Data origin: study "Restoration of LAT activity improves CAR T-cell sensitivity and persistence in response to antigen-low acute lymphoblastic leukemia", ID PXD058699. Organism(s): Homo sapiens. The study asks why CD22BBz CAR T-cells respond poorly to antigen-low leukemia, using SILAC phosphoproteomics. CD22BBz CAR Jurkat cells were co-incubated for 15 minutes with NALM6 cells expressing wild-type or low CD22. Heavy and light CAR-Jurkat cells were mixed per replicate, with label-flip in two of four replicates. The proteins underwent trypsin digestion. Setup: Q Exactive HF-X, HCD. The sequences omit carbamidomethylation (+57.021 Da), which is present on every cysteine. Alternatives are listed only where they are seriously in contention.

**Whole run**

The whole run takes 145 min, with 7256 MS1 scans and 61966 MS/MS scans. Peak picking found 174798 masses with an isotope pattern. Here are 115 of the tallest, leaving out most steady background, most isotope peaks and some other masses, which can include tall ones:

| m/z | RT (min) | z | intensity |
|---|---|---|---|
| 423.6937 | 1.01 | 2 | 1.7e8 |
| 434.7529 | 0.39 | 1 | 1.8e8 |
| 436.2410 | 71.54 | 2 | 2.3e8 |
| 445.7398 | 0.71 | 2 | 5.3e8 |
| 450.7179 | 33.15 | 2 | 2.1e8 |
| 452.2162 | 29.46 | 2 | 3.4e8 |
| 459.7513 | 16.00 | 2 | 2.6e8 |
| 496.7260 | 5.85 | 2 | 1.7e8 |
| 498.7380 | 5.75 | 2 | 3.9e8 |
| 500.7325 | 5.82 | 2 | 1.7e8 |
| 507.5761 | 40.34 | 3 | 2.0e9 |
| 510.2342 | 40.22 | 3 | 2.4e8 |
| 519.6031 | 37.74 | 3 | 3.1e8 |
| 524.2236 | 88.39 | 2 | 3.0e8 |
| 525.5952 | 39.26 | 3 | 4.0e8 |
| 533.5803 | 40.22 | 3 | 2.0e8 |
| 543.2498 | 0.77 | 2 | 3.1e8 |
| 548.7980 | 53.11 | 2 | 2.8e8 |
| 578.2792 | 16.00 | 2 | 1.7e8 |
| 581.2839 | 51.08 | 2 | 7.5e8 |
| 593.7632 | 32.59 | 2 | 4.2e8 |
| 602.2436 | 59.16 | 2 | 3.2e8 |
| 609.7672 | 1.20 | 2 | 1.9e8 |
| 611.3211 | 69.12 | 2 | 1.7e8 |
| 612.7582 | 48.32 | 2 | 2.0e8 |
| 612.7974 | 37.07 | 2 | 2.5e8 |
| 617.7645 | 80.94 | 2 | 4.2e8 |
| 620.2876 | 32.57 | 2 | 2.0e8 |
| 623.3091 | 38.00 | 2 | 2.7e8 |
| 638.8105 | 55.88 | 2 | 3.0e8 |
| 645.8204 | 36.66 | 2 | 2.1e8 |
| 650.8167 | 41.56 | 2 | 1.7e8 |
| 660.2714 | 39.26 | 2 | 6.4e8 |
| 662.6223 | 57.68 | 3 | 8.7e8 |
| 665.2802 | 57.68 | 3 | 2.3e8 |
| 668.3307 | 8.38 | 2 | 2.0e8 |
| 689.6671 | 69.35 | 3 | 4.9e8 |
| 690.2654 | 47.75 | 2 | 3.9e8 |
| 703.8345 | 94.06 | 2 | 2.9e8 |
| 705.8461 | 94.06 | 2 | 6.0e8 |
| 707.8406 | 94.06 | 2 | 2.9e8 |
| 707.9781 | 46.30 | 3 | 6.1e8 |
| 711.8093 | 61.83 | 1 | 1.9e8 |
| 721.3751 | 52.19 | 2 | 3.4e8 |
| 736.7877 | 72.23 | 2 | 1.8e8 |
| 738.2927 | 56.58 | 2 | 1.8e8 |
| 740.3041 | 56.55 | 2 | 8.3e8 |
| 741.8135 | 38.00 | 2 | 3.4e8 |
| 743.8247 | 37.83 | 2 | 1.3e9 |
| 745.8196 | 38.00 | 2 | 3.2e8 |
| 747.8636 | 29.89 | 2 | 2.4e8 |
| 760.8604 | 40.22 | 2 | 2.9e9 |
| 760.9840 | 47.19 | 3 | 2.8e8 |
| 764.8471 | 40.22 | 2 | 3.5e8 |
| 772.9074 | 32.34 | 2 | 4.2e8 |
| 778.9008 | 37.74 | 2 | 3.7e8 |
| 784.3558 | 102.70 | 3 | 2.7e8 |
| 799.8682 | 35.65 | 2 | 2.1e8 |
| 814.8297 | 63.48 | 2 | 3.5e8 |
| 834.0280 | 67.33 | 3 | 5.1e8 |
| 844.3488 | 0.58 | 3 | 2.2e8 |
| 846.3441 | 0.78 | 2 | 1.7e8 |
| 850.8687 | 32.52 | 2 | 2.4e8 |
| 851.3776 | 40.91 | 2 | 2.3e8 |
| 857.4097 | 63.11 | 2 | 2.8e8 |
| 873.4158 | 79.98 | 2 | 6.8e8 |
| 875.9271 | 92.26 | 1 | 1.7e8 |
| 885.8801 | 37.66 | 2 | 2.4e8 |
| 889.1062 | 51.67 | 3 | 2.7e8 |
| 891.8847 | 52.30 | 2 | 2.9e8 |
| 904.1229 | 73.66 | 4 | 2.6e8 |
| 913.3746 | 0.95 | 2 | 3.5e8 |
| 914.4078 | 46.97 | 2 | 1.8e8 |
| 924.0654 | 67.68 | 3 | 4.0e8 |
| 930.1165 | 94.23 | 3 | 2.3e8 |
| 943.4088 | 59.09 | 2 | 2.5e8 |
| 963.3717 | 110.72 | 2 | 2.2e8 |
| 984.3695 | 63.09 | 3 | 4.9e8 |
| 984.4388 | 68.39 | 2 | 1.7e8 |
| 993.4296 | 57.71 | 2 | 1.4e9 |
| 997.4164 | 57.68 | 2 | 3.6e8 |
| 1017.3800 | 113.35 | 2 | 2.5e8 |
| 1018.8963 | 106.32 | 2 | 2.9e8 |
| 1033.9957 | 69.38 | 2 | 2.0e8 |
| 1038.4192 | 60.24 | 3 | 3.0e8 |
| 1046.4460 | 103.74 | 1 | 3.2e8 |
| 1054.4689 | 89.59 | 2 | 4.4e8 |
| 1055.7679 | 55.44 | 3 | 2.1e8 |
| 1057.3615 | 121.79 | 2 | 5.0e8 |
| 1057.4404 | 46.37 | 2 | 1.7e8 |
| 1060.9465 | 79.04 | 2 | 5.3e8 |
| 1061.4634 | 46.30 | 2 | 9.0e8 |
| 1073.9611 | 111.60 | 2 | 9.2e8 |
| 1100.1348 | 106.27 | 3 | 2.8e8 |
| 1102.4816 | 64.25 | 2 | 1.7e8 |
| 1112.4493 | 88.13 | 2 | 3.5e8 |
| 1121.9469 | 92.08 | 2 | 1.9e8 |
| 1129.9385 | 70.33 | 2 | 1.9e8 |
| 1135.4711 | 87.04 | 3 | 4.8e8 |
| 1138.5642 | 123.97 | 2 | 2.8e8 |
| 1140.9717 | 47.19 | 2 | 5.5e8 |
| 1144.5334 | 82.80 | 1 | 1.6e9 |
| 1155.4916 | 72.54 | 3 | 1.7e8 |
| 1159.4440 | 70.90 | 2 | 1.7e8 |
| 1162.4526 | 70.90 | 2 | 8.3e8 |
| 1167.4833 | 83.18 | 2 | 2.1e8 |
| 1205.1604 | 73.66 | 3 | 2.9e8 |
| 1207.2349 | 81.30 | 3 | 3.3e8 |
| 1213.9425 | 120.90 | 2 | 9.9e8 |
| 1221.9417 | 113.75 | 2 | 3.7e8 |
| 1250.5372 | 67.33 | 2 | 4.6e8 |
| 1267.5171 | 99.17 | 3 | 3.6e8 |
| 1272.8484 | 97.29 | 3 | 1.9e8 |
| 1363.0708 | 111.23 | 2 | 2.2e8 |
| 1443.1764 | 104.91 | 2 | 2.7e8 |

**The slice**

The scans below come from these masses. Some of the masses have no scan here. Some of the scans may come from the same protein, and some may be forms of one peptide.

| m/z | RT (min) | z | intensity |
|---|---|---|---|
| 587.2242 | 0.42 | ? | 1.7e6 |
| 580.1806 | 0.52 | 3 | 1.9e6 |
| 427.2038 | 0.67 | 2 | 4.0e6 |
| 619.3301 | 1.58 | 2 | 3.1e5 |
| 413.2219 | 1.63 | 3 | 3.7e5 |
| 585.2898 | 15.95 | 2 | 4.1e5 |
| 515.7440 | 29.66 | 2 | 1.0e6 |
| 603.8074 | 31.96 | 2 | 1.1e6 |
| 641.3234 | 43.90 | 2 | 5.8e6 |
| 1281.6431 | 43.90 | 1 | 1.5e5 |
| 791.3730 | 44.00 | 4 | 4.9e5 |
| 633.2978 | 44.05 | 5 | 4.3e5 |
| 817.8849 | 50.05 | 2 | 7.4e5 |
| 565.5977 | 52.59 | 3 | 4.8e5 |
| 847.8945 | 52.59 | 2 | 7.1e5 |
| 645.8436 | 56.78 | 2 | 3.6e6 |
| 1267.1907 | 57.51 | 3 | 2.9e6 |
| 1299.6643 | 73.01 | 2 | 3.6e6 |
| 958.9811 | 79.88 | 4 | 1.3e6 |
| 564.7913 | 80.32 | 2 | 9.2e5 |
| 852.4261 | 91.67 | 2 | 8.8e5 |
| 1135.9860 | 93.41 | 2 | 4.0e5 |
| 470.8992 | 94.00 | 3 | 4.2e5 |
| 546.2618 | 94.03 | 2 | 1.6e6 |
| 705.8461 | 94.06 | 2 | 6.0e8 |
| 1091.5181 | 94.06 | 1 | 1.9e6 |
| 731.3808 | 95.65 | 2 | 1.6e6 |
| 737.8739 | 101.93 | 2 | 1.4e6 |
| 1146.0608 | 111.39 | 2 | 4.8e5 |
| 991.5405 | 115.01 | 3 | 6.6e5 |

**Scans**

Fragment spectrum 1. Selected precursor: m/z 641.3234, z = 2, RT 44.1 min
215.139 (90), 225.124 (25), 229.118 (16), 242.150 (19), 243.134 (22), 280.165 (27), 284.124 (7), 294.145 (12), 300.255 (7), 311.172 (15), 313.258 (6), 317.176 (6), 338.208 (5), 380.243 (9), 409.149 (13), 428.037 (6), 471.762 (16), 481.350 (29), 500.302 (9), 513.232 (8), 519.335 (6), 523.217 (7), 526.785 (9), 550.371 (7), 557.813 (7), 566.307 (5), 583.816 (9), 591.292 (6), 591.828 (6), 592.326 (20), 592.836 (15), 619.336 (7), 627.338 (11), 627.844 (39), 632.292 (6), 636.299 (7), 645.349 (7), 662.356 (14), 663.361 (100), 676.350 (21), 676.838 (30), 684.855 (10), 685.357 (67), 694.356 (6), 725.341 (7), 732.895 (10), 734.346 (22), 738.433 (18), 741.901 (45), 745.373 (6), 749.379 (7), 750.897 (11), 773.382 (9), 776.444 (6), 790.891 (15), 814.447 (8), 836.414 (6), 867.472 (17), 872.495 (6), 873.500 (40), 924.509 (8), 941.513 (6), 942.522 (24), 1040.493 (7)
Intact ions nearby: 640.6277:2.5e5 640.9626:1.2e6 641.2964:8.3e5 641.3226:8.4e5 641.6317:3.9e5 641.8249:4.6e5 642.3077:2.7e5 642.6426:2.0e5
Peaks accounted for: 225.124 b2-NH3, 242.150 b2, 284.124 int(PGE), 311.172 b3-H3PO4, 380.243 y4, 409.149 b3, 471.762 y10-H3PO4(2+), 513.232 int(PGESAA), 566.307 y6, 645.349 y7-H2O, 663.361 y7, 776.444 y8, 873.500 y9, 942.522 y10-H3PO4, 1040.493 y10
Proposed peptide: LQS[+79.9663]PLPGESAAK[+4.0251]
Assignment confidence: 99%
Protein: DNA-binding protein RFX7 (RFX7, Q2KHR2)

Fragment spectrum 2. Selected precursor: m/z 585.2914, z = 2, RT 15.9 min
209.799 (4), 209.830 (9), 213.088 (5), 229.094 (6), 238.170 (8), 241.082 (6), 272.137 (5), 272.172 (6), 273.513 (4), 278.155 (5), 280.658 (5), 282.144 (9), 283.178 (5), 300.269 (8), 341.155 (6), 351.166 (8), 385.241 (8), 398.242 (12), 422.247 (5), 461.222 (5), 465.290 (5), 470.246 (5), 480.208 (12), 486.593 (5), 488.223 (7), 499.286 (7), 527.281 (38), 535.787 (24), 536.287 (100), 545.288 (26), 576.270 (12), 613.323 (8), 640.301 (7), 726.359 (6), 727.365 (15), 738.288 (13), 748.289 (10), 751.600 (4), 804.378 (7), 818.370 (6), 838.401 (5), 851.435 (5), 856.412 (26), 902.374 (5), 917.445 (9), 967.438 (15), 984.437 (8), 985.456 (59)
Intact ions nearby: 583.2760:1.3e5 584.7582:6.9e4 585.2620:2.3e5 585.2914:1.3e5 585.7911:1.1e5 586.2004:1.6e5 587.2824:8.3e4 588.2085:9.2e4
Peaks accounted for: 238.170 y2, 385.241 y3, 499.286 y4, 613.323 y5, 727.365 y6, 838.401 y7-H2O, 856.412 y7, 967.438 y8-H2O, 985.456 y8
Proposed peptide: AIEENNNFSK[+4.0251]
Assignment confidence: 70%
Alternatives: ALEENNNFSK[+4.0251] (30%)
The I/L forms fit the peaks equally well.
Protein: Stathmin (STMN1, P16949) (or a close relative)

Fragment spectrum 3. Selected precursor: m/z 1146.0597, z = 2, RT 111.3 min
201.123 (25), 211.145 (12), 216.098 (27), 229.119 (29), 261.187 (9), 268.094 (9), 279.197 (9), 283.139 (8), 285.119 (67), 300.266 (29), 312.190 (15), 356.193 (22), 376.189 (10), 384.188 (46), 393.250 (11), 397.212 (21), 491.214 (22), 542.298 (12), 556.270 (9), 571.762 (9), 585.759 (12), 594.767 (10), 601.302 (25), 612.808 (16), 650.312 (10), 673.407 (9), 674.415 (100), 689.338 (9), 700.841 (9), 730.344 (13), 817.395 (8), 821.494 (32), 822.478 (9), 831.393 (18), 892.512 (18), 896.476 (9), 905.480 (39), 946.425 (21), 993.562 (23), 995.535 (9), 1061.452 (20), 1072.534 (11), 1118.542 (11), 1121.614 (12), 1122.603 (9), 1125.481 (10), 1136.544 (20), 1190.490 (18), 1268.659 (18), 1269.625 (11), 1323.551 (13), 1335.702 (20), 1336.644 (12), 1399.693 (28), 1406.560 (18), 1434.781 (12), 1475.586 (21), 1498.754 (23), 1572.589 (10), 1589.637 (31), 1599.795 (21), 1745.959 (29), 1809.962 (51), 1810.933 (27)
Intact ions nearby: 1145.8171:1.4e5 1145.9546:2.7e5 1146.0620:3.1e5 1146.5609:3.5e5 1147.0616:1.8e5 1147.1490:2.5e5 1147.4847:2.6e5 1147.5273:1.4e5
Peaks accounted for: 201.123 int(TV), 211.145 int(PL), 216.098 b2, 261.187 y2-H2O, 279.197 y2, 283.139 int(PNA), 285.119 b3-H3PO4, 312.190 int(PLT), 384.188 b4-H3PO4, 542.298 int(PLTVM), 674.415 y6, 689.338 int(PLTVMM[+15.9949]), 821.494 y7, 892.512 y8, 896.476 y16-H2O(2+), 905.480 y16(2+), 993.562 y9, 1072.534 b10-H3PO4, 1121.614 y10, 1268.659 y11, 1335.702 y12-CH4SO, 1399.693 y12, 1498.754 y13, 1599.795 y14, 1745.959 y16-CH4SO, 1809.962 y16
Proposed peptide: SQS[+79.9663]VPLTVMM[+15.9949]QTAFPNALQK[+4.0251]
Assignment confidence: 85%
Alternatives: S[+79.9663]QSVPLTVMM[+15.9949]QTAFPNALQK[+4.0251] (15%)
The peaks do not settle the modification site.
Protein: DNA-binding protein RFX7 (RFX7, Q2KHR2)

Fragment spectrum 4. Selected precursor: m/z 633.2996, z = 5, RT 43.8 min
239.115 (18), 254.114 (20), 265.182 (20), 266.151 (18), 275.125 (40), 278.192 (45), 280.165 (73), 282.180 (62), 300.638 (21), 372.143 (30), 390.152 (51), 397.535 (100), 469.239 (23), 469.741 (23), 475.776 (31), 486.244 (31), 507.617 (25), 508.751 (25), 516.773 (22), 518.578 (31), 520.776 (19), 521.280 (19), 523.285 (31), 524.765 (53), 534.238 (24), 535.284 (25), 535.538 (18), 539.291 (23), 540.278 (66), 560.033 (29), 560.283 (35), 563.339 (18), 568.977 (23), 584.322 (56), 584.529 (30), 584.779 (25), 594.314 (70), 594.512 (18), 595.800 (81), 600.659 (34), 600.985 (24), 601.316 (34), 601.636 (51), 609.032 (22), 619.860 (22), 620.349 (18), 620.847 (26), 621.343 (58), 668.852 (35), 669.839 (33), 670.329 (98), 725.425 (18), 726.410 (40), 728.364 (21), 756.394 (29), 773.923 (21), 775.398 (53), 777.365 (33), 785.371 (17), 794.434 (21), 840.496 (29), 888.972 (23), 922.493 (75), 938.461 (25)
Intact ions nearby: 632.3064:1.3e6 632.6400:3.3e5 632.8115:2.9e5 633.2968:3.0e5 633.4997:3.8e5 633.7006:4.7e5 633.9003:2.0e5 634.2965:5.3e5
Peaks accounted for: 265.182 y2, 275.125 b2, 372.143 b3-H2O, 390.152 b3, 516.773 y10-H2O(2+), 594.314 y5, 595.800 b10-H3PO4(2+), 756.394 y14(2+), 777.365 b13-H3PO4(2+), 794.434 y7, 888.972 y17-H3PO4(2+), 922.493 y9
Proposed peptide: HHDTHFGR[+6.0201]LT[+79.9663]PVS[+79.9663]PVQHQGATVNNTNK[+4.0251]
Assignment confidence: 65%
Alternatives: HHDT[+79.9663]HFGR[+6.0201]LTPVS[+79.9663]PVQHQGATVNNTNK[+4.0251] (20%)
The peaks do not settle the modification site.
Protein: DNA-binding protein RFX7 (RFX7, Q2KHR2)

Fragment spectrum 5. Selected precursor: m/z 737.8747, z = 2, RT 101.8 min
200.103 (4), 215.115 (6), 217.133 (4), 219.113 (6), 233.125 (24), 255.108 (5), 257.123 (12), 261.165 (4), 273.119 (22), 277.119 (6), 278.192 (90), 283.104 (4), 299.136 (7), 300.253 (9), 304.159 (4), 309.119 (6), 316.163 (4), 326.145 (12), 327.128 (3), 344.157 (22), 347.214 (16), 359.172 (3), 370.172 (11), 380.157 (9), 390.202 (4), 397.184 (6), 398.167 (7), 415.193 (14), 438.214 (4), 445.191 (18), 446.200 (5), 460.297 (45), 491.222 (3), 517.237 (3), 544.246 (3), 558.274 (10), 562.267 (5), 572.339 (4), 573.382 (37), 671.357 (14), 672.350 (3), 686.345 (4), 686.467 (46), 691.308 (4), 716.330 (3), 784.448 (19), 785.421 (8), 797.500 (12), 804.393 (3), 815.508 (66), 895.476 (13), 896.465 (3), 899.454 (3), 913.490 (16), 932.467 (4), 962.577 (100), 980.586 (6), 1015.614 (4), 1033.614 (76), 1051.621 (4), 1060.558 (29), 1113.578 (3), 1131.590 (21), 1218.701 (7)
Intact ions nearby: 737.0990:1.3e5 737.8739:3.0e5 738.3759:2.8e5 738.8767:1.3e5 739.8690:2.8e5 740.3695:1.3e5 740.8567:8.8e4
Peaks accounted for: 200.103 int(QA), 219.113 int(AF), 255.108 int(SGQ-H2O), 257.123 int(GQA), 261.165 y2-NH3, 273.119 int(SGQ), 277.119 int(FE), 278.192 y2, 316.163 a4, 326.145 b4-H2O, 327.128 b4-NH3, 344.157 b4, 347.214 y3-H3PO4, 390.202 int(FEL), 397.184 b5-H2O, 398.167 b5-NH3, 415.193 b5, 445.191 y3, 460.297 y4-H3PO4, 544.246 b6-H2O, 558.274 y4, 562.267 b6, 573.382 y5-H3PO4, 671.357 y5, 686.467 y6-H3PO4, 691.308 b7, 784.448 y6, 804.393 b8, 815.508 y7-H3PO4, 895.476 y7-H2O, 896.465 y7-NH3, 899.454 b9-H2O, 913.490 y7, 962.577 y8-H3PO4, 1033.614 y9-H3PO4, 1060.558 y8, 1113.578 y9-H2O, 1131.590 y9, 1218.701 y11-H3PO4
Proposed peptide: ASGQAFELILS[+79.9663]PR[+6.0201]
Assignment confidence: 99%
Protein: Stathmin (STMN1, P16949)

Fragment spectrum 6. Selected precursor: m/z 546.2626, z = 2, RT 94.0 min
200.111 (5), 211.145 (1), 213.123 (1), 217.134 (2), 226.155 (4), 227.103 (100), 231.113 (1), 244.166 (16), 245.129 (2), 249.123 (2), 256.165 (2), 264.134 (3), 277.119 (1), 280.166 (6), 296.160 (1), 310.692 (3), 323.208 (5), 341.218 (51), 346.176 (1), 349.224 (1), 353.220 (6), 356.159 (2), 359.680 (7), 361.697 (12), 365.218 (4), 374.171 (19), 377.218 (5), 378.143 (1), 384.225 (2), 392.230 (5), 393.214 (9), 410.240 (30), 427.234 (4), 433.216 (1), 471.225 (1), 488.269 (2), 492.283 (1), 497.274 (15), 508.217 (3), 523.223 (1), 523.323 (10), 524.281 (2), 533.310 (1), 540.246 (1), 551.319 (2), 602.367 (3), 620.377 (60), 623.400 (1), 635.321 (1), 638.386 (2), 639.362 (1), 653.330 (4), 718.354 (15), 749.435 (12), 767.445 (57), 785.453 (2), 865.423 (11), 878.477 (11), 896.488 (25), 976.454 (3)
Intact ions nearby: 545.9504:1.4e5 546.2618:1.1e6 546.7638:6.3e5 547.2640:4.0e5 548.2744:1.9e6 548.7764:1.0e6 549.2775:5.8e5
Peaks accounted for: 211.145 int(PL), 217.134 int(FP-CO), 226.155 y2-H2O, 227.103 b2, 244.166 y2, 245.129 int(FP), 249.123 int(EF-CO), 277.119 int(EF), 310.692 y6-H3PO4(2+), 323.208 y3-H2O, 341.218 y3, 346.176 a3, 356.159 b3-H2O, 359.680 y6(2+), 374.171 b3, 378.143 int(PLS[+79.9663]), 384.225 y7-H3PO4(2+), 410.240 y4-H3PO4, 433.216 y7(2+), 471.225 b4, 497.274 prec-H3PO4(2+), 508.217 y4, 523.323 y5-H3PO4, 620.377 y6-H3PO4, 653.330 b6-H3PO4, 718.354 y6, 767.445 y7-H3PO4, 865.423 y7, 896.488 y8-H3PO4, 976.454 y8-H2O
Proposed peptide: PEFPLS[+79.9663]PPK
Assignment confidence: 99%
Protein: Stathmin (STMN1, P16949)

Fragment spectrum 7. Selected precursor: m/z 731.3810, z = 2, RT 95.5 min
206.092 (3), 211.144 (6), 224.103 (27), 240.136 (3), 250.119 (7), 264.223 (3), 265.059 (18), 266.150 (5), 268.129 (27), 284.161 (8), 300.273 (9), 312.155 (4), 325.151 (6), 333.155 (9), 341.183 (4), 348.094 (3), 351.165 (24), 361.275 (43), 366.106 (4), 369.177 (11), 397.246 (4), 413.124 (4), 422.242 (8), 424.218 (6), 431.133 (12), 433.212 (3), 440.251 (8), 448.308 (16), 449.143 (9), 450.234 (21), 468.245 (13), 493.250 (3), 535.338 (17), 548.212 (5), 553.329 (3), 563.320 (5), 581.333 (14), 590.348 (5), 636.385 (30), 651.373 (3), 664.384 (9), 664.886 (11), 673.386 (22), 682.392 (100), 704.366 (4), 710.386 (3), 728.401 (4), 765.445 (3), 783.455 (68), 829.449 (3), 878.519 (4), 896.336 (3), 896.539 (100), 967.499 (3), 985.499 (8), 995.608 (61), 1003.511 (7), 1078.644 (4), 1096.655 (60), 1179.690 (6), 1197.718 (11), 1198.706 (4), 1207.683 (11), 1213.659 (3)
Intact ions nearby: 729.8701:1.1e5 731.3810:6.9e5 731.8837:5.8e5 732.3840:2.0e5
Peaks accounted for: 211.144 int(PI), 264.223 y2, 265.059 b2, 268.129 b3-H3PO4, 348.094 b3-H2O, 361.275 y3, 366.106 b3, 369.177 b4-H3PO4, 448.308 y4, 449.143 b4-H2O, 468.245 b5-H3PO4, 535.338 y5, 548.212 b5-H2O, 581.333 b6-H3PO4, 590.348 y11-H2O(2+), 636.385 y6, 682.392 prec-H3PO4(2+), 728.401 b7-H3PO4, 765.445 y7-H2O, 783.455 y7, 829.449 b8-H3PO4, 896.539 y8, 995.608 y9, 1003.511 b10-H3PO4, 1078.644 y10-H2O, 1096.655 y10, 1179.690 y11-H2O
Proposed peptide: S[+79.9663]PTTVLFTSSPIK[+4.0251]
Assignment confidence: 99%
Protein: DNA-binding protein RFX7 (RFX7, Q2KHR2)

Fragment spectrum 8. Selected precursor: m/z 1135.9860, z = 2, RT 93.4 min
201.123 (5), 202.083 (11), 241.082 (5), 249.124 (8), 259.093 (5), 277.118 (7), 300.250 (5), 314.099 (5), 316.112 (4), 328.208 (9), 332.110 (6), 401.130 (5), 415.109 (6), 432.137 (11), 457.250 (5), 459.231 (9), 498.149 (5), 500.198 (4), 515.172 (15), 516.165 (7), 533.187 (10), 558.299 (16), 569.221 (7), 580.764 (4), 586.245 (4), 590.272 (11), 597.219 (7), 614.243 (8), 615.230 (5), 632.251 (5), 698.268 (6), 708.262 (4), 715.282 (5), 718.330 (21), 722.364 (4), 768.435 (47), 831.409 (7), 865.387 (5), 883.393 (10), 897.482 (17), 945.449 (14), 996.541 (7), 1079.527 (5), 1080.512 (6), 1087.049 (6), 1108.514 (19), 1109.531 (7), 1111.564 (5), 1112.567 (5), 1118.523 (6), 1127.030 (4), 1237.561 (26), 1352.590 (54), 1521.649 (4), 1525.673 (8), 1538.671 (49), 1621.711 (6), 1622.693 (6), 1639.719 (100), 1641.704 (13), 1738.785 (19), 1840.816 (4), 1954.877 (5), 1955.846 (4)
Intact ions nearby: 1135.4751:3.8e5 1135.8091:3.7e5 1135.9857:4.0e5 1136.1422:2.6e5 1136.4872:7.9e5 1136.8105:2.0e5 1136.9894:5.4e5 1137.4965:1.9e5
Peaks accounted for: 201.123 int(TV), 202.083 b2, 314.099 int(DDT-H2O), 332.110 int(DDT), 415.109 b4-NH3, 432.137 b4, 459.231 y3, 515.172 b5-H2O, 533.187 b5, 590.272 y4, 614.243 b6-H2O, 615.230 b6-NH3, 632.251 b6, 715.282 b7-H2O, 718.330 y5, 831.409 y6, 945.449 y7, 1108.514 y8, 1237.561 y9, 1352.590 y10, 1521.649 y11-NH3, 1538.671 y11, 1621.711 y12-H2O, 1622.693 y12-NH3, 1639.719 y12, 1738.785 y13, 1954.877 y15
Proposed peptide: NSDDTVTWDEYNIQMYDR[+6.0201]
Assignment confidence: 99%
Protein: Reticulocalbin-2 (RCN2, Q14257)

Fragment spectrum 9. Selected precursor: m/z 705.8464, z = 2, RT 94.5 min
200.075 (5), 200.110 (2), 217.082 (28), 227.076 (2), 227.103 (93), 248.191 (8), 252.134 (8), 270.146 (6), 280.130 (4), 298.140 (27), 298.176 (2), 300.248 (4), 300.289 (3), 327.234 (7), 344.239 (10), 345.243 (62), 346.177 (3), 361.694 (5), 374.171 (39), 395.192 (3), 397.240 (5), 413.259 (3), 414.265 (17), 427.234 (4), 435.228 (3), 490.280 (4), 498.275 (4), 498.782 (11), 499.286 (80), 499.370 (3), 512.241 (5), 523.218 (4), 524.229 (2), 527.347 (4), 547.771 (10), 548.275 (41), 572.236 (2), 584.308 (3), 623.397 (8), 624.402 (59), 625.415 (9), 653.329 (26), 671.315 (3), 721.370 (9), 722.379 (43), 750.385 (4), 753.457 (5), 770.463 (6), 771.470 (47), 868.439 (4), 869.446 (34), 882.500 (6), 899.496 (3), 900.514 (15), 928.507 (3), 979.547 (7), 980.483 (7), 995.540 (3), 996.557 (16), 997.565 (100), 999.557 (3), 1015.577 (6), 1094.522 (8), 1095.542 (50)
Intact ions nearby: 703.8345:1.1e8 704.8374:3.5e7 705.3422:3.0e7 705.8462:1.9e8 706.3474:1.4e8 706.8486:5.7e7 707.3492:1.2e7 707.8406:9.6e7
Peaks accounted for: 217.082 b2, 227.103 int(PE), 248.191 y2, 298.140 b3-H2O, 327.234 y3-H2O, 345.243 y3, 361.694 y6(2+), 374.171 int(PEF), 395.192 b4-H2O, 414.265 y4-H3PO4, 435.228 y7(2+), 499.286 y9-H3PO4(2+), 512.241 y4, 527.347 y5-H3PO4, 548.275 y9(2+), 584.308 int(PEFPL), 624.402 y6-H3PO4, 722.379 y6, 771.470 y7-H3PO4, 869.446 y7, 900.514 y8-H3PO4, 980.483 y8-H2O, 997.565 y9-H3PO4, 1095.542 y9
Proposed peptide: ESVPEFPLS[+79.9663]PPK[+4.0251]
Assignment confidence: 99%
Protein: Stathmin (STMN1, P16949)

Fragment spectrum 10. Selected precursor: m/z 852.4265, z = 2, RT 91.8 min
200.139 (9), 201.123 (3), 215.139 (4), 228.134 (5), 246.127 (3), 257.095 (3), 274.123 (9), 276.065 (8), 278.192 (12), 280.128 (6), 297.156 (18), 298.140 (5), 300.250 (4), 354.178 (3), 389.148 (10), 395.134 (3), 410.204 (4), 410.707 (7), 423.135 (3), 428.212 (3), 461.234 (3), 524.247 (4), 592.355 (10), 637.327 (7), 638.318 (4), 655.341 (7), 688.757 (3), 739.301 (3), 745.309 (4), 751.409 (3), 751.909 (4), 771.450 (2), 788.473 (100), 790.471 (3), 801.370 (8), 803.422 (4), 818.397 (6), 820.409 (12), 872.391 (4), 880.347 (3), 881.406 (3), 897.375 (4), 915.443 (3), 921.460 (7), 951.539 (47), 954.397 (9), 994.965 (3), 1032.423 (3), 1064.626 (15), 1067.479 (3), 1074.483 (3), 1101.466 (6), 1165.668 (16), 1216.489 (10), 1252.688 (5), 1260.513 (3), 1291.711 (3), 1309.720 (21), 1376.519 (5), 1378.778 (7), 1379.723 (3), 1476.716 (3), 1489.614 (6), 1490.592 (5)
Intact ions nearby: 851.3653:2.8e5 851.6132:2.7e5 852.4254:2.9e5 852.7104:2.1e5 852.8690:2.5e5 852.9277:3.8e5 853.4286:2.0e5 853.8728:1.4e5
Peaks accounted for: 200.139 a2, 215.139 int(TL), 228.134 b2, 278.192 y2, 297.156 b3-H3PO4, 354.178 b4-H3PO4, 395.134 b3, 592.355 y5, 655.341 b7-H3PO4, 771.450 y7-NH3, 788.473 y7, 818.397 b8-H3PO4, 951.539 y8, 1064.626 y9, 1165.668 y10, 1252.688 y11, 1291.711 y12-H2O, 1309.720 y12, 1476.716 y13
Proposed peptide: NLS[+79.9663]GSTLYPVSNIPR[+6.0201]
Assignment confidence: 99%
Protein: DNA-binding protein RFX7 (RFX7, Q2KHR2)

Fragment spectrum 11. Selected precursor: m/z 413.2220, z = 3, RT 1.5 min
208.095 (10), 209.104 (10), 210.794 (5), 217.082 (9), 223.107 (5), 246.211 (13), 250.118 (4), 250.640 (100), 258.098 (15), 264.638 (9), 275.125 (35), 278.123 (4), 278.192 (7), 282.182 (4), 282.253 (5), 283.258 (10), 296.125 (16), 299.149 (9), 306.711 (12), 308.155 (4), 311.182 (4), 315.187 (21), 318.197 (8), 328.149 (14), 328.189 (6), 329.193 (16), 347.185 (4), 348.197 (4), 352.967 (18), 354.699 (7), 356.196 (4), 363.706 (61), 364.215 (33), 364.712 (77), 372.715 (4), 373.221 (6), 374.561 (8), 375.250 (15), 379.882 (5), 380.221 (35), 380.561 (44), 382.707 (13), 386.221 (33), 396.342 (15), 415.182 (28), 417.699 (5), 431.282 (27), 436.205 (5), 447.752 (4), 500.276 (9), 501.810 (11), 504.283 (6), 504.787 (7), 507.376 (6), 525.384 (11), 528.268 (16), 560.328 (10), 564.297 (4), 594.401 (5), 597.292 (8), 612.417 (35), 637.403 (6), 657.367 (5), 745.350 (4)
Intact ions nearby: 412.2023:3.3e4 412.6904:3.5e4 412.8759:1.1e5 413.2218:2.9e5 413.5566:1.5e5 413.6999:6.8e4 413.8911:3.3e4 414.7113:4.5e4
Peaks accounted for: 208.095 b4-H3PO4(2+), 264.638 b5-H3PO4(2+), 275.125 b2, 283.258 y2, 306.711 y5(2+), 308.155 b6-H3PO4(2+), 328.149 b3-H2O, 380.561 prec-H3PO4(3+), 396.342 y3, 415.182 b4-H3PO4, 501.810 y9-H3PO4(2+), 507.376 y4-H2O, 525.384 y4, 528.268 b5-H3PO4, 594.401 y5-H2O, 612.417 y5
Proposed peptide: HHAS[+79.9663]ISELK[+4.0251]K[+4.0251]
Assignment confidence: 99%
Protein: Protein 4.1 (EPB41, P11171)

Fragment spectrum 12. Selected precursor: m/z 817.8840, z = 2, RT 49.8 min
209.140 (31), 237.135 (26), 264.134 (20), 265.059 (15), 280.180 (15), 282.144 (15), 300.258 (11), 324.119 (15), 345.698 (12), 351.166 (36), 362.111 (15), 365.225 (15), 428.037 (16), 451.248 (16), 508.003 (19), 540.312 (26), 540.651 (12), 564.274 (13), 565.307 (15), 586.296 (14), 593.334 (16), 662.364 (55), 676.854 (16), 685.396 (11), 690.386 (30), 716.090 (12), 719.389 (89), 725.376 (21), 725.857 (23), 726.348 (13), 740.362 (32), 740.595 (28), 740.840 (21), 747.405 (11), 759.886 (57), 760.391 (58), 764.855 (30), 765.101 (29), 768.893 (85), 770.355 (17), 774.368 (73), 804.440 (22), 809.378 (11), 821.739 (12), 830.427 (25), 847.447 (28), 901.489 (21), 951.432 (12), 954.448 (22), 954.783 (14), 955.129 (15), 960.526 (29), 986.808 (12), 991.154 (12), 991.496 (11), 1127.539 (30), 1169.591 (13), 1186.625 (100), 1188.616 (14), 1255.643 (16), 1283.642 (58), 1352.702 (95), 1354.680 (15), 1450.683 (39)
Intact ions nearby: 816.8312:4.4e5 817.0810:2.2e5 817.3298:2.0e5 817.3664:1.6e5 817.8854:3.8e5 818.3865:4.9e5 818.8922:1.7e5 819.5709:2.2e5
Peaks accounted for: 264.134 b3-H2O, 265.059 int(PS[+79.9663]), 280.180 y2, 282.144 b3, 351.166 b4-H3PO4, 362.111 int(PPS[+79.9663]), 565.307 y5, 662.364 y6, 676.854 y13-H3PO4(2+), 719.389 y7, 725.376 y14-H3PO4(2+), 768.893 prec-H3PO4(2+), 774.368 y14(2+), 809.378 prec-NH3(2+), 830.427 y8-NH3, 847.447 y8, 960.526 y9, 1169.591 y11-NH3, 1186.625 y11, 1255.643 y12-H3PO4, 1352.702 y13-H3PO4, 1450.683 y13
Proposed peptide: SPPS[+79.9663]PELQGPPSTEK[+4.0251]
Assignment confidence: 99%
Protein: Bcl-2-like protein 12 (BCL2L12, Q9HB09)

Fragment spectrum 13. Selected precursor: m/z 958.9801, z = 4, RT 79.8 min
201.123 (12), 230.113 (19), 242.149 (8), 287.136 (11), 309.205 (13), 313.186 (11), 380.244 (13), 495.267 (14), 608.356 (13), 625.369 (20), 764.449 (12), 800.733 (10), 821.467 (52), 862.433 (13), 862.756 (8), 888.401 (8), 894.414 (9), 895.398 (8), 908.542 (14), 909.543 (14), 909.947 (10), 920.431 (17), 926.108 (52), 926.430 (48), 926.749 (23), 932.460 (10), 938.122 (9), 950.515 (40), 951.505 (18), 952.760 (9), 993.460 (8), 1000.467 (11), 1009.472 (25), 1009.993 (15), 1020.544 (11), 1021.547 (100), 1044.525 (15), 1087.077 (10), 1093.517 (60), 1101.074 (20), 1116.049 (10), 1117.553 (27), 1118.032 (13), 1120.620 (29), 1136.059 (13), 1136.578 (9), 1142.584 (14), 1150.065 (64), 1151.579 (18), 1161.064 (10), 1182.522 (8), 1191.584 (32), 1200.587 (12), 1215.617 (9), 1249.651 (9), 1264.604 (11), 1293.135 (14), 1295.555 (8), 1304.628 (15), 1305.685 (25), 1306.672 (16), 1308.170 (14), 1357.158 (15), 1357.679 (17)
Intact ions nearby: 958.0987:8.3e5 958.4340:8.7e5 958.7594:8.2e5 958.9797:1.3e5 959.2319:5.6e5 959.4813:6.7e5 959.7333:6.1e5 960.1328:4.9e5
Peaks accounted for: 201.123 b2, 230.113 int(TQ), 242.149 int(AAV), 287.136 int(TQG), 309.205 y3, 313.186 int(AAAV), 380.244 y4, 495.267 y5, 608.356 y6, 764.449 y8, 800.733 b24(3+), 821.467 y9, 862.433 b26(3+), 938.122 b28(3+), 950.515 y10, 1000.467 b20-H2O(2+), 1009.472 b20(2+), 1021.547 y11, 1044.525 b22-H3PO4(2+), 1093.517 b22(2+), 1101.074 b23-H3PO4(2+), 1120.620 y12, 1150.065 b23(2+), 1151.579 b24-H3PO4(2+), 1191.584 b24-H2O(2+), 1200.587 b24(2+), 1215.617 b25-H3PO4(2+), 1264.604 b25(2+), 1293.135 b26(2+), 1304.628 b14-H3PO4, 1305.685 y14, 1308.170 b27-H3PO4(2+), 1357.158 b27(2+), 1357.679 b28-H3PO4(2+)
Proposed peptide: SLDGAAAVDSADR[+6.0201]S[+79.9663]PR[+6.0201]PTSAPAITQGQVAEGGVLDASAK[+4.0251]
Assignment confidence: 55%
Alternatives: SLDGAAAVDS[+79.9663]ADR[+6.0201]SPR[+6.0201]PTSAPAITQGQVAEGGVLDASAK[+4.0251] (20%); SLDGAAAVDSADR[+6.0201]SPR[+6.0201]PTS[+79.9663]APAITQGQVAEGGVLDASAK[+4.0251] (10%); SLDGAAAVDSADR[+6.0201]SPR[+6.0201]PT[+79.9663]SAPAITQGQVAEGGVLDASAK[+4.0251] (5%)
The peaks do not settle the modification site.
Protein: Protein 4.1 (EPB41, P11171)

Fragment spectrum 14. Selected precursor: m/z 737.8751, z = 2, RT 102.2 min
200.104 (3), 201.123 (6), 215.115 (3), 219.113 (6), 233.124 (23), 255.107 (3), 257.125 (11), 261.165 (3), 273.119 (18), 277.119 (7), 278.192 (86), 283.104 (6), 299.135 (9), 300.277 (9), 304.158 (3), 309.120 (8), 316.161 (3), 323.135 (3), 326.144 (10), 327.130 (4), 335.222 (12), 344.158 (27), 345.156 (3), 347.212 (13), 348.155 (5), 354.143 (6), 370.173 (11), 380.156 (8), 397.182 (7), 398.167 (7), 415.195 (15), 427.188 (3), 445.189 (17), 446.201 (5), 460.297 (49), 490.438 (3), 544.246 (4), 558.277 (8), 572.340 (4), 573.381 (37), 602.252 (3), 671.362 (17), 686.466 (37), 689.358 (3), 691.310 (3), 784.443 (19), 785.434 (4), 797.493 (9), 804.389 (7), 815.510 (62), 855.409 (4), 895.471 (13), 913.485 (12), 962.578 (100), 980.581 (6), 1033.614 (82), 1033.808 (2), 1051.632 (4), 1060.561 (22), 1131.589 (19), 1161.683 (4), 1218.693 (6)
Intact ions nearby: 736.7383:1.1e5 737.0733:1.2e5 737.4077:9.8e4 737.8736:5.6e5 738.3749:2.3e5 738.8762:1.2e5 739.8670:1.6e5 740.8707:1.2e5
Same precursor as scan 5 and at about the same time. Shared peaks include that scan's y2, y3, y4, y5, y6, y7, y8 and y9.
Peaks accounted for: 200.104 int(QA), 219.113 int(AF), 255.107 int(SGQ-H2O), 257.125 int(GQA), 261.165 y2-NH3, 273.119 int(SGQ), 277.119 int(FE), 278.192 y2, 316.161 a4, 326.144 b4-H2O, 327.130 b4-NH3, 344.158 b4, 347.212 y3-H3PO4, 348.155 int(AFE), 397.182 b5-H2O, 398.167 b5-NH3, 415.195 b5, 427.188 y3-H2O, 445.189 y3, 460.297 y4-H3PO4, 544.246 b6-H2O, 558.277 y4, 573.381 y5-H3PO4, 671.362 y5, 686.466 y6-H3PO4, 691.310 b7, 784.443 y6, 804.389 b8, 815.510 y7-H3PO4, 895.471 y7-H2O, 913.485 y7, 962.578 y8-H3PO4, 1033.614 y9-H3PO4, 1060.561 y8, 1131.589 y9, 1161.683 y10-H3PO4, 1218.693 y11-H3PO4
Proposed peptide: ASGQAFELILS[+79.9663]PR[+6.0201]
Assignment confidence: 99%
Protein: Stathmin (STMN1, P16949)

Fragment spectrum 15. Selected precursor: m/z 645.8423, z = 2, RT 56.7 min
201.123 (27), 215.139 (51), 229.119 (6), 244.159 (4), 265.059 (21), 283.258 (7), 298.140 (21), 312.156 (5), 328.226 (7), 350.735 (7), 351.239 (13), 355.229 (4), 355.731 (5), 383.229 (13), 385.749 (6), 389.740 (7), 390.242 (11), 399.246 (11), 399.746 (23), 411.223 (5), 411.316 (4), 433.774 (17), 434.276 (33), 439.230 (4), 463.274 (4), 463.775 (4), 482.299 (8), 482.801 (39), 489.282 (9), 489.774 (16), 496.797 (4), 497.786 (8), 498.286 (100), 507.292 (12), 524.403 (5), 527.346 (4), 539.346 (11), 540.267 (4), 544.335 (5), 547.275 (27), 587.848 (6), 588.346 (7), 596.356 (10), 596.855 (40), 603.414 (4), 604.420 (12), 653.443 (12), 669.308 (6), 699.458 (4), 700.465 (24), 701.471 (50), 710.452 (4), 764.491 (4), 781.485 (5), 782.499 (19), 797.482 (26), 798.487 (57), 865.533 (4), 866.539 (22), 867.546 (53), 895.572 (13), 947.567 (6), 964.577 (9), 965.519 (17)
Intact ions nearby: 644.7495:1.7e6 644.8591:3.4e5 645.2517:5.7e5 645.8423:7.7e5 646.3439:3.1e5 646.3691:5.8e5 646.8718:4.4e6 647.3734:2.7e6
Peaks accounted for: 201.123 a2, 229.119 b2, 283.258 y2, 298.140 b3-H3PO4, 383.229 y6-NH3(2+), 411.223 b4-H3PO4, 411.316 y3, 482.801 y8-H3PO4(2+), 524.403 y4, 539.346 y9-H3PO4(2+), 540.267 b5-H3PO4, 596.855 prec-H3PO4(2+), 653.443 y5, 669.308 b6-H3PO4, 895.572 y7
Proposed peptide: DLS[+79.9663]LEEIQK[+4.0251]K[+4.0251]
Assignment confidence: 99%
Protein: Stathmin (STMN1, P16949) (or a close relative)

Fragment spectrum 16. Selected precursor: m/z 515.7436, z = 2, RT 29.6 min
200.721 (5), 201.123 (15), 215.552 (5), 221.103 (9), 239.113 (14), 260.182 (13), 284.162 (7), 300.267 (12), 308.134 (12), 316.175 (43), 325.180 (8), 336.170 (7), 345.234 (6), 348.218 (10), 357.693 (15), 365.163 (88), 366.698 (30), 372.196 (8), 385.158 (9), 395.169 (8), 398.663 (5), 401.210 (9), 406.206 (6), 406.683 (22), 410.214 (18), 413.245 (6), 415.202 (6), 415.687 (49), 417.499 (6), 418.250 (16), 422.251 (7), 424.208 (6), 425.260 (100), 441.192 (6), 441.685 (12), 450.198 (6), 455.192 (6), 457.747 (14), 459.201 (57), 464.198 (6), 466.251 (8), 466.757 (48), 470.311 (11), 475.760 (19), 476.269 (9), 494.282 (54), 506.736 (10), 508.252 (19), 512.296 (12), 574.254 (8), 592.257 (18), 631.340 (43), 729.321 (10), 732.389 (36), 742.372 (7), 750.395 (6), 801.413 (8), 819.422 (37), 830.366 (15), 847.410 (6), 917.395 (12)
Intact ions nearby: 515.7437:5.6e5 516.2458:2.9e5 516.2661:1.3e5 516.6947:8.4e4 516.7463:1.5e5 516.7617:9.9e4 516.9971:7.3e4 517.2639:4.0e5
Peaks accounted for: 201.123 b2, 221.103 int(TH-H2O), 239.113 int(TH), 284.162 b3-H2O, 316.175 y5-H3PO4(2+), 365.163 y5(2+), 366.698 y6-H3PO4(2+), 406.683 y6-H2O(2+), 410.214 y7-H3PO4(2+), 415.687 y6(2+), 425.260 y3, 450.198 y7-H2O(2+), 459.201 y7(2+), 466.757 prec-H3PO4(2+), 494.282 y4-H3PO4, 506.736 prec-H2O(2+), 508.252 b5-H3PO4, 574.254 y4-H2O, 592.257 y4, 631.340 y5-H3PO4, 729.321 y5, 732.389 y6-H3PO4, 819.422 y7-H3PO4, 830.366 y6, 917.395 y7
Proposed peptide: LSTHS[+79.9663]PFR[+6.0201]
Assignment confidence: 99%
Protein: Protein 4.1 (EPB41, P11171)

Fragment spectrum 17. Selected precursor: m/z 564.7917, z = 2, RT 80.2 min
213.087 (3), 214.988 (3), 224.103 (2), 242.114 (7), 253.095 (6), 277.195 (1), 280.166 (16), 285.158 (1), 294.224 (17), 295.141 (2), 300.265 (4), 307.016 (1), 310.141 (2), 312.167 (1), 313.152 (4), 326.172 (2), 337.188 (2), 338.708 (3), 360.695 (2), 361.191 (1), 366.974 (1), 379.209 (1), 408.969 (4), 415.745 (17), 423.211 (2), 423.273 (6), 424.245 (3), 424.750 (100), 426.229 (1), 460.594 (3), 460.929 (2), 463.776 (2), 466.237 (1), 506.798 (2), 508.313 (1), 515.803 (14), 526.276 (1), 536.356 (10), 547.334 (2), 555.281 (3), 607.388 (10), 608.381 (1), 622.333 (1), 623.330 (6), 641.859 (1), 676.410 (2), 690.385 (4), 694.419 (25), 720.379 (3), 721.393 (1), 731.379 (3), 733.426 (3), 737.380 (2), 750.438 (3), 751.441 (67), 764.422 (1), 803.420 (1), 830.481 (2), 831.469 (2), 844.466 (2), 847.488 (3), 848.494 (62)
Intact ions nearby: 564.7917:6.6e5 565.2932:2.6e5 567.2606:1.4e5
Peaks accounted for: 224.103 int(PGS-H2O), 242.114 int(PGS), 253.095 a2, 277.195 y2-NH3, 280.166 b3-H3PO4, 294.224 y2, 313.152 int(PGSA), 337.188 b4-H3PO4, 338.708 y6-H2O(2+), 415.745 y8-H2O(2+), 424.750 y8(2+), 515.803 prec-H3PO4(2+), 555.281 int(PGSALE), 607.388 y5, 676.410 y6-H2O, 694.419 y6, 733.426 y7-H2O, 737.380 b8-H3PO4, 751.441 y7, 830.481 y8-H2O, 831.469 y8-NH3, 848.494 y8
Proposed peptide: S[+79.9663]LPGSALELR[+6.0201]
Assignment confidence: 99%
Protein: Liprin-alpha-3 (PPFIA3, O75145)

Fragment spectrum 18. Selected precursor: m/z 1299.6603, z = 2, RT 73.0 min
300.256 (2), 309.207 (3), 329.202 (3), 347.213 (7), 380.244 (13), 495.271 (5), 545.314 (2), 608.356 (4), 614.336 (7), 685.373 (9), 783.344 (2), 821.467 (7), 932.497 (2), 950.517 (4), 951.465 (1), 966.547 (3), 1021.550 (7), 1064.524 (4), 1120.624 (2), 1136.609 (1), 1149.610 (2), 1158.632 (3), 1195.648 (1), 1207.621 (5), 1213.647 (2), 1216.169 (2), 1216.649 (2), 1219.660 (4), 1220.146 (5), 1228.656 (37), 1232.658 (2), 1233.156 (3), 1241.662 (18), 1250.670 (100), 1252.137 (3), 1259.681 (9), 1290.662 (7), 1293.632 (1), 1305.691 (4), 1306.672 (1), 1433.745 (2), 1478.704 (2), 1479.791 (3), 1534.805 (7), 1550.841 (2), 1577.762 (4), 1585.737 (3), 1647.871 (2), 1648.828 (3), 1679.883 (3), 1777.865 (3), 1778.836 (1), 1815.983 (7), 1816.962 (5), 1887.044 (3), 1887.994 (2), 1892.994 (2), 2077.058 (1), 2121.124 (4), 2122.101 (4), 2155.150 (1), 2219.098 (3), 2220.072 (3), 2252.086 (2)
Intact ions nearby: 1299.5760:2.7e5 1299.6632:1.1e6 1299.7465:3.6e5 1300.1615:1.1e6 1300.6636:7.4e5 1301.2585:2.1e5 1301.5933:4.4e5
Peaks accounted for: 309.207 y3, 329.202 b3-H2O, 347.213 b3, 380.244 y4, 495.271 y5, 545.314 b5, 608.356 y6, 614.336 b6-H3PO4, 685.373 b7-H3PO4, 783.344 b7, 821.467 y9, 932.497 y10-H2O, 950.517 y10, 966.547 b10-H3PO4, 1021.550 y11, 1064.524 b10, 1120.624 y12, 1158.632 y24-H3PO4(2+), 1195.648 b12-H3PO4, 1207.621 y24(2+), 1250.670 prec-H3PO4(2+), 1290.662 prec-H2O(2+), 1293.632 b12, 1305.691 y14, 1433.745 y15, 1478.704 b14, 1479.791 b15-H3PO4, 1534.805 y16, 1550.841 b16-H3PO4, 1577.762 b15, 1647.871 y17, 1648.828 b16, 1679.883 b17-H3PO4, 1777.865 b17, 1815.983 y19, 1887.044 y20, 1892.994 b20-H3PO4, 2121.124 b22-H3PO4, 2219.098 b22, 2252.086 y23
Proposed peptide: SPR[+6.0201]PTS[+79.9663]APAITQGQVAEGGVLDASAK[+4.0251]
Assignment confidence: 95%
Protein: Protein 4.1 (EPB41, P11171)

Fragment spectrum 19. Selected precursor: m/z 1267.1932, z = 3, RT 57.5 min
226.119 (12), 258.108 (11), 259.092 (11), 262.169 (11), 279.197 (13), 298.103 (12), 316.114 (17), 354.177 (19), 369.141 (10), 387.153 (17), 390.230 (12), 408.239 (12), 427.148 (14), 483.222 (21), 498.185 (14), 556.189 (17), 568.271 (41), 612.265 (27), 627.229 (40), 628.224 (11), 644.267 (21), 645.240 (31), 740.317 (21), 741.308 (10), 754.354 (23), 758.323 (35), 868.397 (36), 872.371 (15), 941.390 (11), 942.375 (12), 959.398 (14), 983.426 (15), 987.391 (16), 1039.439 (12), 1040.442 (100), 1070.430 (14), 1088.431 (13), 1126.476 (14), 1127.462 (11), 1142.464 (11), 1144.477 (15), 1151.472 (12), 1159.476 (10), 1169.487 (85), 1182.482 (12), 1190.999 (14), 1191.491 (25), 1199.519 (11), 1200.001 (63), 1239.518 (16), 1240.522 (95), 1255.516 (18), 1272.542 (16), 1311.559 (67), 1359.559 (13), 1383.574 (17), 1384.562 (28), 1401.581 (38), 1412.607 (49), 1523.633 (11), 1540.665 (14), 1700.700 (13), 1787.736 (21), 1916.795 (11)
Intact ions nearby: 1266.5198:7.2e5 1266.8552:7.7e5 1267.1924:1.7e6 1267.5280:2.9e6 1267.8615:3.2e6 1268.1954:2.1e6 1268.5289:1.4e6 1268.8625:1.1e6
Peaks accounted for: 226.119 int(PQ), 258.108 int(QE), 259.092 b2, 262.169 y2-NH3, 279.197 y2, 298.103 b3-H2O, 316.114 b3, 354.177 int(PQQ), 369.141 int(QEE-H2O), 387.153 int(QEE), 390.230 y3-H2O, 408.239 y3, 427.148 b4-H2O, 483.222 int(QQEP), 556.189 b5-H2O, 568.271 y4, 612.265 int(PQQEE), 627.229 b6-H2O, 645.240 b6, 740.317 b7-H2O, 754.354 y5, 758.323 b7, 868.397 y6, 872.371 b8, 941.390 b9-H2O, 942.375 b9-NH3, 959.398 b9, 983.426 y7, 1040.442 y8, 1126.476 b11-H2O, 1127.462 b11-NH3, 1142.464 y19-H2O(2+), 1144.477 b11, 1151.472 y19(2+), 1169.487 y9, 1190.999 y20-H2O(2+), 1191.491 y20-NH3(2+), 1200.001 y20(2+), 1240.522 y10, 1255.516 b12-NH3, 1272.542 b12, 1311.559 y11, 1383.574 b13-H2O, 1384.562 b13-NH3, 1401.581 b13, 1412.607 y12, 1523.633 y13-NH3, 1540.665 y13, 1700.700 y14, 1787.736 y15, 1916.795 y16
Proposed peptide: EEGEEAINSGQQEPQQEESCQTAAEGDNWCEQK[+4.0251]
Assignment confidence: 99%
Protein: Protein 4.1 (EPB41, P11171)

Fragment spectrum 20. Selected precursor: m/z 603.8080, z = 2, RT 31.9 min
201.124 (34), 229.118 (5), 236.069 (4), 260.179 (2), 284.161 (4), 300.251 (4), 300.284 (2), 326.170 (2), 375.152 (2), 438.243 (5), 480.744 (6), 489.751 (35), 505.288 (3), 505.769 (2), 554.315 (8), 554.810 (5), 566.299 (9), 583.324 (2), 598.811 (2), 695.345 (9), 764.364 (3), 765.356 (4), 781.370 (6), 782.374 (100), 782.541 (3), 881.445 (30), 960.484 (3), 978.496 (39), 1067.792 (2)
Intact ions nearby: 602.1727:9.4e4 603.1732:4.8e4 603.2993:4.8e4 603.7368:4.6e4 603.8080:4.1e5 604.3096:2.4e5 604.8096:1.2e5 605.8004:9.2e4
Peaks accounted for: 201.124 a2, 229.118 b2, 284.161 int(PVS), 326.170 b3, 438.243 y3, 480.744 y8-H2O(2+), 489.751 y8(2+), 566.299 y4, 695.345 y5, 764.364 y6-H2O, 782.374 y6, 881.445 y7, 960.484 y8-H2O, 978.496 y8
Proposed peptide: DLPVSEQQER[+6.0201]
Assignment confidence: 99%
Protein: 26S proteasome non-ATPase regulatory subunit 13 (PSMD13, Q9UNM6)

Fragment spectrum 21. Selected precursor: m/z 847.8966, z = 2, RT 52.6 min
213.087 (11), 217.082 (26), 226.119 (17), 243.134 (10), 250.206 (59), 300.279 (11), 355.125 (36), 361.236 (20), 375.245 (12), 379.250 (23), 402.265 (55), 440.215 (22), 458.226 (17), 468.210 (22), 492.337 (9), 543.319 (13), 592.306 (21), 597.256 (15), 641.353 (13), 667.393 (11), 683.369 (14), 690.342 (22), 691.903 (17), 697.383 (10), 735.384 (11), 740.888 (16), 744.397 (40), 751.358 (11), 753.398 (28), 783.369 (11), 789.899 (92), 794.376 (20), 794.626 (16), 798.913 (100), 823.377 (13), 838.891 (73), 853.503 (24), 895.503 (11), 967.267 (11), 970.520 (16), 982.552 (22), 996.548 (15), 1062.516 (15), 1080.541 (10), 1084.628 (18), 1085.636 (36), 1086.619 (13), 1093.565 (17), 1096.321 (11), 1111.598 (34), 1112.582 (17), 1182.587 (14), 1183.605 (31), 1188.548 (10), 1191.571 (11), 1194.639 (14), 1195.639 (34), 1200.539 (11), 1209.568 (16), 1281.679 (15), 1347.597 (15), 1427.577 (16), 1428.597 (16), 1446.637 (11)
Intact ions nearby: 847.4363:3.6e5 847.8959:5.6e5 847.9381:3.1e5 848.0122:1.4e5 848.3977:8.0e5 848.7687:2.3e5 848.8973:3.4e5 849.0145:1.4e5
Peaks accounted for: 243.134 int(LE), 250.206 y2, 355.125 b4-H2O, 361.236 y3-H2O, 379.250 y3, 468.210 b5-H2O, 492.337 y4, 597.256 b6-H2O, 641.353 y11-H3PO4(2+), 690.342 y11(2+), 783.369 y13(2+), 798.913 prec-H3PO4(2+), 838.891 prec-H2O(2+), 853.503 y7-H3PO4, 982.552 y8-H3PO4, 1062.516 y8-H2O, 1111.598 y9-H3PO4, 1191.571 y9-H2O, 1209.568 y9, 1347.597 b12-H3PO4, 1427.577 b12-H2O
Proposed peptide: EGEGLEECS[+79.9663]K[+4.0251]IEVK[+4.0251]
Assignment confidence: 99%
Protein: Protein 4.1 (EPB41, P11171)

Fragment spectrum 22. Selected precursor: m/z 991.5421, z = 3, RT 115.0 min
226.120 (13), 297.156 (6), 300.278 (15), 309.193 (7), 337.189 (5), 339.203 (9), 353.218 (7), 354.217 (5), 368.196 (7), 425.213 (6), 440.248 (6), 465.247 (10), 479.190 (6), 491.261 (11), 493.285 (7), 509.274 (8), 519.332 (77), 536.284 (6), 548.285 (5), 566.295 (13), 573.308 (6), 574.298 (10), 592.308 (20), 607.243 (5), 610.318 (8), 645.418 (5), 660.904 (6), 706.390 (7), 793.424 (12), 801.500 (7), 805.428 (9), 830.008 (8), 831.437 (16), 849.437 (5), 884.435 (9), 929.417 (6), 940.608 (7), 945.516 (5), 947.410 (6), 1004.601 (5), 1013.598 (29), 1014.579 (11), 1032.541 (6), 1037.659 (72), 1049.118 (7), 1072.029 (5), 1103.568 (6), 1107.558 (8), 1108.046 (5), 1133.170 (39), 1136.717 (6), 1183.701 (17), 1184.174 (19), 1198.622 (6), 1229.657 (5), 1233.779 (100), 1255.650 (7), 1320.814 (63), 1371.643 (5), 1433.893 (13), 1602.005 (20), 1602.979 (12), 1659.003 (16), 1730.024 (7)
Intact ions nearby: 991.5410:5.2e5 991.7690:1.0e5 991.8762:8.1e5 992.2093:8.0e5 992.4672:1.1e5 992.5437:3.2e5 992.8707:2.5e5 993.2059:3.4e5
Peaks accounted for: 226.120 int(APG), 297.156 int(AAPG), 337.189 int(PAAP), 339.203 int(PLQ), 368.196 int(PGAAA), 425.213 int(PGAAAG), 440.248 int(PLQT), 465.247 int(PAAPGA), 479.190 b4, 509.274 b5-H3PO4, 519.332 y9(2+), 607.243 b5, 610.318 b6-H3PO4, 645.418 y5, 660.904 y12(2+), 801.500 y15(2+), 830.008 y16(2+), 849.437 b9-H3PO4, 929.417 b9-H2O, 940.608 y8, 947.410 b9, 1004.601 y21-H2O(2+), 1013.598 y21(2+), 1037.659 y9, 1049.118 y22(2+), 1133.170 y24(2+), 1136.717 y10, 1183.701 y25(2+), 1233.779 y11, 1320.814 y12, 1371.643 b15, 1433.893 y13, 1602.005 y15, 1659.003 y16, 1730.024 y17
Proposed peptide: TS[+79.9663]PLQTPAAPGAAAGPALSPVPPVVHLTLR[+6.0201]
Assignment confidence: 95%
Alternatives: T[+79.9663]SPLQTPAAPGAAAGPALSPVPPVVHLTLR[+6.0201] (5%)
The peaks do not settle the modification site.
Protein: Apoptosis regulator Bcl-2 (BCL2, P10415)

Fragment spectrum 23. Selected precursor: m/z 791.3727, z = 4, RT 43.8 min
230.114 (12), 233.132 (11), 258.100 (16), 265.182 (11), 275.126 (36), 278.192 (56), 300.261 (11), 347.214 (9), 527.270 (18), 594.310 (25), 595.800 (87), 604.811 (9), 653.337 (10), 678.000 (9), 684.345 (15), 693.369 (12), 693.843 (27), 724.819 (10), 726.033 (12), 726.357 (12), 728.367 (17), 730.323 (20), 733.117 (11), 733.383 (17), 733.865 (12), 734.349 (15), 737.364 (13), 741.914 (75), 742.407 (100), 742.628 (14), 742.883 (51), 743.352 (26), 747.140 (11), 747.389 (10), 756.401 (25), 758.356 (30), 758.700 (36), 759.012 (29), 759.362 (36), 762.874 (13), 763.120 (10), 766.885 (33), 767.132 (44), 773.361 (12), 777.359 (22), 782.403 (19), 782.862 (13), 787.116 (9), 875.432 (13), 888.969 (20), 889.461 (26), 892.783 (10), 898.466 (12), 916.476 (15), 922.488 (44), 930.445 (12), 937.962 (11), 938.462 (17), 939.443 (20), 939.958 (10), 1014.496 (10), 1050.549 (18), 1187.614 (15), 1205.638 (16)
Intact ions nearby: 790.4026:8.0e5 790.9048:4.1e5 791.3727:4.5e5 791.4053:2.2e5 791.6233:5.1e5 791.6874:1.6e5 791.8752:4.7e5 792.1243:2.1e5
Peaks accounted for: 230.114 int(GAT), 265.182 y2, 275.126 b2, 594.310 y5, 595.800 b10-H3PO4(2+), 734.349 b12-NH3(2+), 747.389 y14-H2O(2+), 756.401 y14(2+), 766.885 prec-H3PO4(4+), 767.132 prec-H3PO4(4+) M+1, 777.359 b13-H3PO4(2+), 787.116 prec-NH3(4+), 875.432 b15-H3PO4(2+), 888.969 y17-H3PO4(2+), 922.488 y9, 937.962 y17(2+), 938.462 y17(2+) M+1, 939.443 b16-H3PO4(2+), 1050.549 y10, 1187.614 y11
Proposed peptide: HHDTHFGR[+6.0201]LT[+79.9663]PVS[+79.9663]PVQHQGATVNNTNK[+4.0251]
Assignment confidence: 70%
Alternatives: HHDT[+79.9663]HFGR[+6.0201]LTPVS[+79.9663]PVQHQGATVNNTNK[+4.0251] (20%)
The peaks do not settle the modification site.
Protein: DNA-binding protein RFX7 (RFX7, Q2KHR2)

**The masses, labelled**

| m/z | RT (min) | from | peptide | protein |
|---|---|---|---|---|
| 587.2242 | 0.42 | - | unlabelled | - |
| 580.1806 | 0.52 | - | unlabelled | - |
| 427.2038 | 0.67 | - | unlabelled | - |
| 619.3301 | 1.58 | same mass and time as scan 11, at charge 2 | HHAS[+79.9663]ISELK[+4.0251]K[+4.0251] | EPB41 |
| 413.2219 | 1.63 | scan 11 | HHAS[+79.9663]ISELK[+4.0251]K[+4.0251] | EPB41 |
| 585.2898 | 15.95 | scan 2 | AIEENNNFSK[+4.0251] (I or L uncertain) | STMN1 (or a close relative) |
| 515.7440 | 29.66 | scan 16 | LSTHS[+79.9663]PFR[+6.0201] | EPB41 |
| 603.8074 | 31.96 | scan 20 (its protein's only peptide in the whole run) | DLPVSEQQER[+6.0201] | PSMD13 (rests on one peptide) |
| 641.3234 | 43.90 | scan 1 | LQS[+79.9663]PLPGESAAK[+4.0251] | RFX7 |
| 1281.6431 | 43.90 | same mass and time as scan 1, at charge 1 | LQS[+79.9663]PLPGESAAK[+4.0251] | RFX7 |
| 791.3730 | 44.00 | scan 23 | HHDTHFGR[+6.0201]LT[+79.9663]PVS[+79.9663]PVQHQGATVNNTNK[+4.0251] (site uncertain) | RFX7 |
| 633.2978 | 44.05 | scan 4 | HHDTHFGR[+6.0201]LT[+79.9663]PVS[+79.9663]PVQHQGATVNNTNK[+4.0251] (site uncertain) | RFX7 |
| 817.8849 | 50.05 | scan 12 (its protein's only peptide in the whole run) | SPPS[+79.9663]PELQGPPSTEK[+4.0251] | BCL2L12 (rests on one peptide) |
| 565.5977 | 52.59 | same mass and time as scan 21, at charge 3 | EGEGLEECS[+79.9663]K[+4.0251]IEVK[+4.0251] | EPB41 |
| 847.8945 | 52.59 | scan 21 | EGEGLEECS[+79.9663]K[+4.0251]IEVK[+4.0251] | EPB41 |
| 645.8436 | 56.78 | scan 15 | DLS[+79.9663]LEEIQK[+4.0251]K[+4.0251] | STMN1 (or a close relative) |
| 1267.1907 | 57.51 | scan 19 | EEGEEAINSGQQEPQQEESCQTAAEGDNWCEQK[+4.0251] | EPB41 |
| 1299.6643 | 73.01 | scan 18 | SPR[+6.0201]PTS[+79.9663]APAITQGQVAEGGVLDASAK[+4.0251] | EPB41 |
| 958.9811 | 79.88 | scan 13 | SLDGAAAVDSADR[+6.0201]S[+79.9663]PR[+6.0201]PTSAPAITQGQVAEGGVLDASAK[+4.0251] (site uncertain) | EPB41 |
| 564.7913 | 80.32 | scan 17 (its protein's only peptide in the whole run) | S[+79.9663]LPGSALELR[+6.0201] | PPFIA3 (rests on one peptide) |
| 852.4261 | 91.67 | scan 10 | NLS[+79.9663]GSTLYPVSNIPR[+6.0201] | RFX7 |
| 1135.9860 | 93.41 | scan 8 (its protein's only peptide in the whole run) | NSDDTVTWDEYNIQMYDR[+6.0201] | RCN2 (rests on one peptide) |
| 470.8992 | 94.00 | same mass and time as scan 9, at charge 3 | ESVPEFPLS[+79.9663]PPK[+4.0251] | STMN1 |
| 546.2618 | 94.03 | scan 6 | PEFPLS[+79.9663]PPK | STMN1 |
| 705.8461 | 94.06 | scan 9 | ESVPEFPLS[+79.9663]PPK[+4.0251] | STMN1 |
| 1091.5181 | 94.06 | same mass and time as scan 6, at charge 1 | PEFPLS[+79.9663]PPK | STMN1 |
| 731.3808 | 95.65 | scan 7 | S[+79.9663]PTTVLFTSSPIK[+4.0251] | RFX7 |
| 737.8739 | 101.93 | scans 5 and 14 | ASGQAFELILS[+79.9663]PR[+6.0201] | STMN1 |
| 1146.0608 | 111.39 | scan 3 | SQS[+79.9663]VPLTVMM[+15.9949]QTAFPNALQK[+4.0251] (site uncertain) | RFX7 |
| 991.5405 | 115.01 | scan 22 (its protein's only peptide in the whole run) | TS[+79.9663]PLQTPAAPGAAAGPALSPVPPVVHLTLR[+6.0201] (site uncertain) | BCL2 (rests on one peptide) |

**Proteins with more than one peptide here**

- Scans 1, 3, 4, 7, 10 and 23: 5 peptides of DNA-binding protein RFX7 (RFX7, Q2KHR2). These scans cover residues 320-331, 446-458, 1113-1139, 1176-1190 and 1223-1242 of its 1460 residues.
- Scans 2, 5, 6, 9, 14 and 15: 5 peptides of Stathmin (STMN1, P16949). These scans cover residues 15-27, 30-41, 44-53 and 86-95 of its 149 residues. 2 of the peptides could also come from a close relative.
- Scans 11, 13, 16, 18, 19 and 21: 6 peptides of Protein 4.1 (EPB41, P11171). These scans cover residues 20-52, 172-185, 542-580, 681-690 and 708-715 of its 864 residues.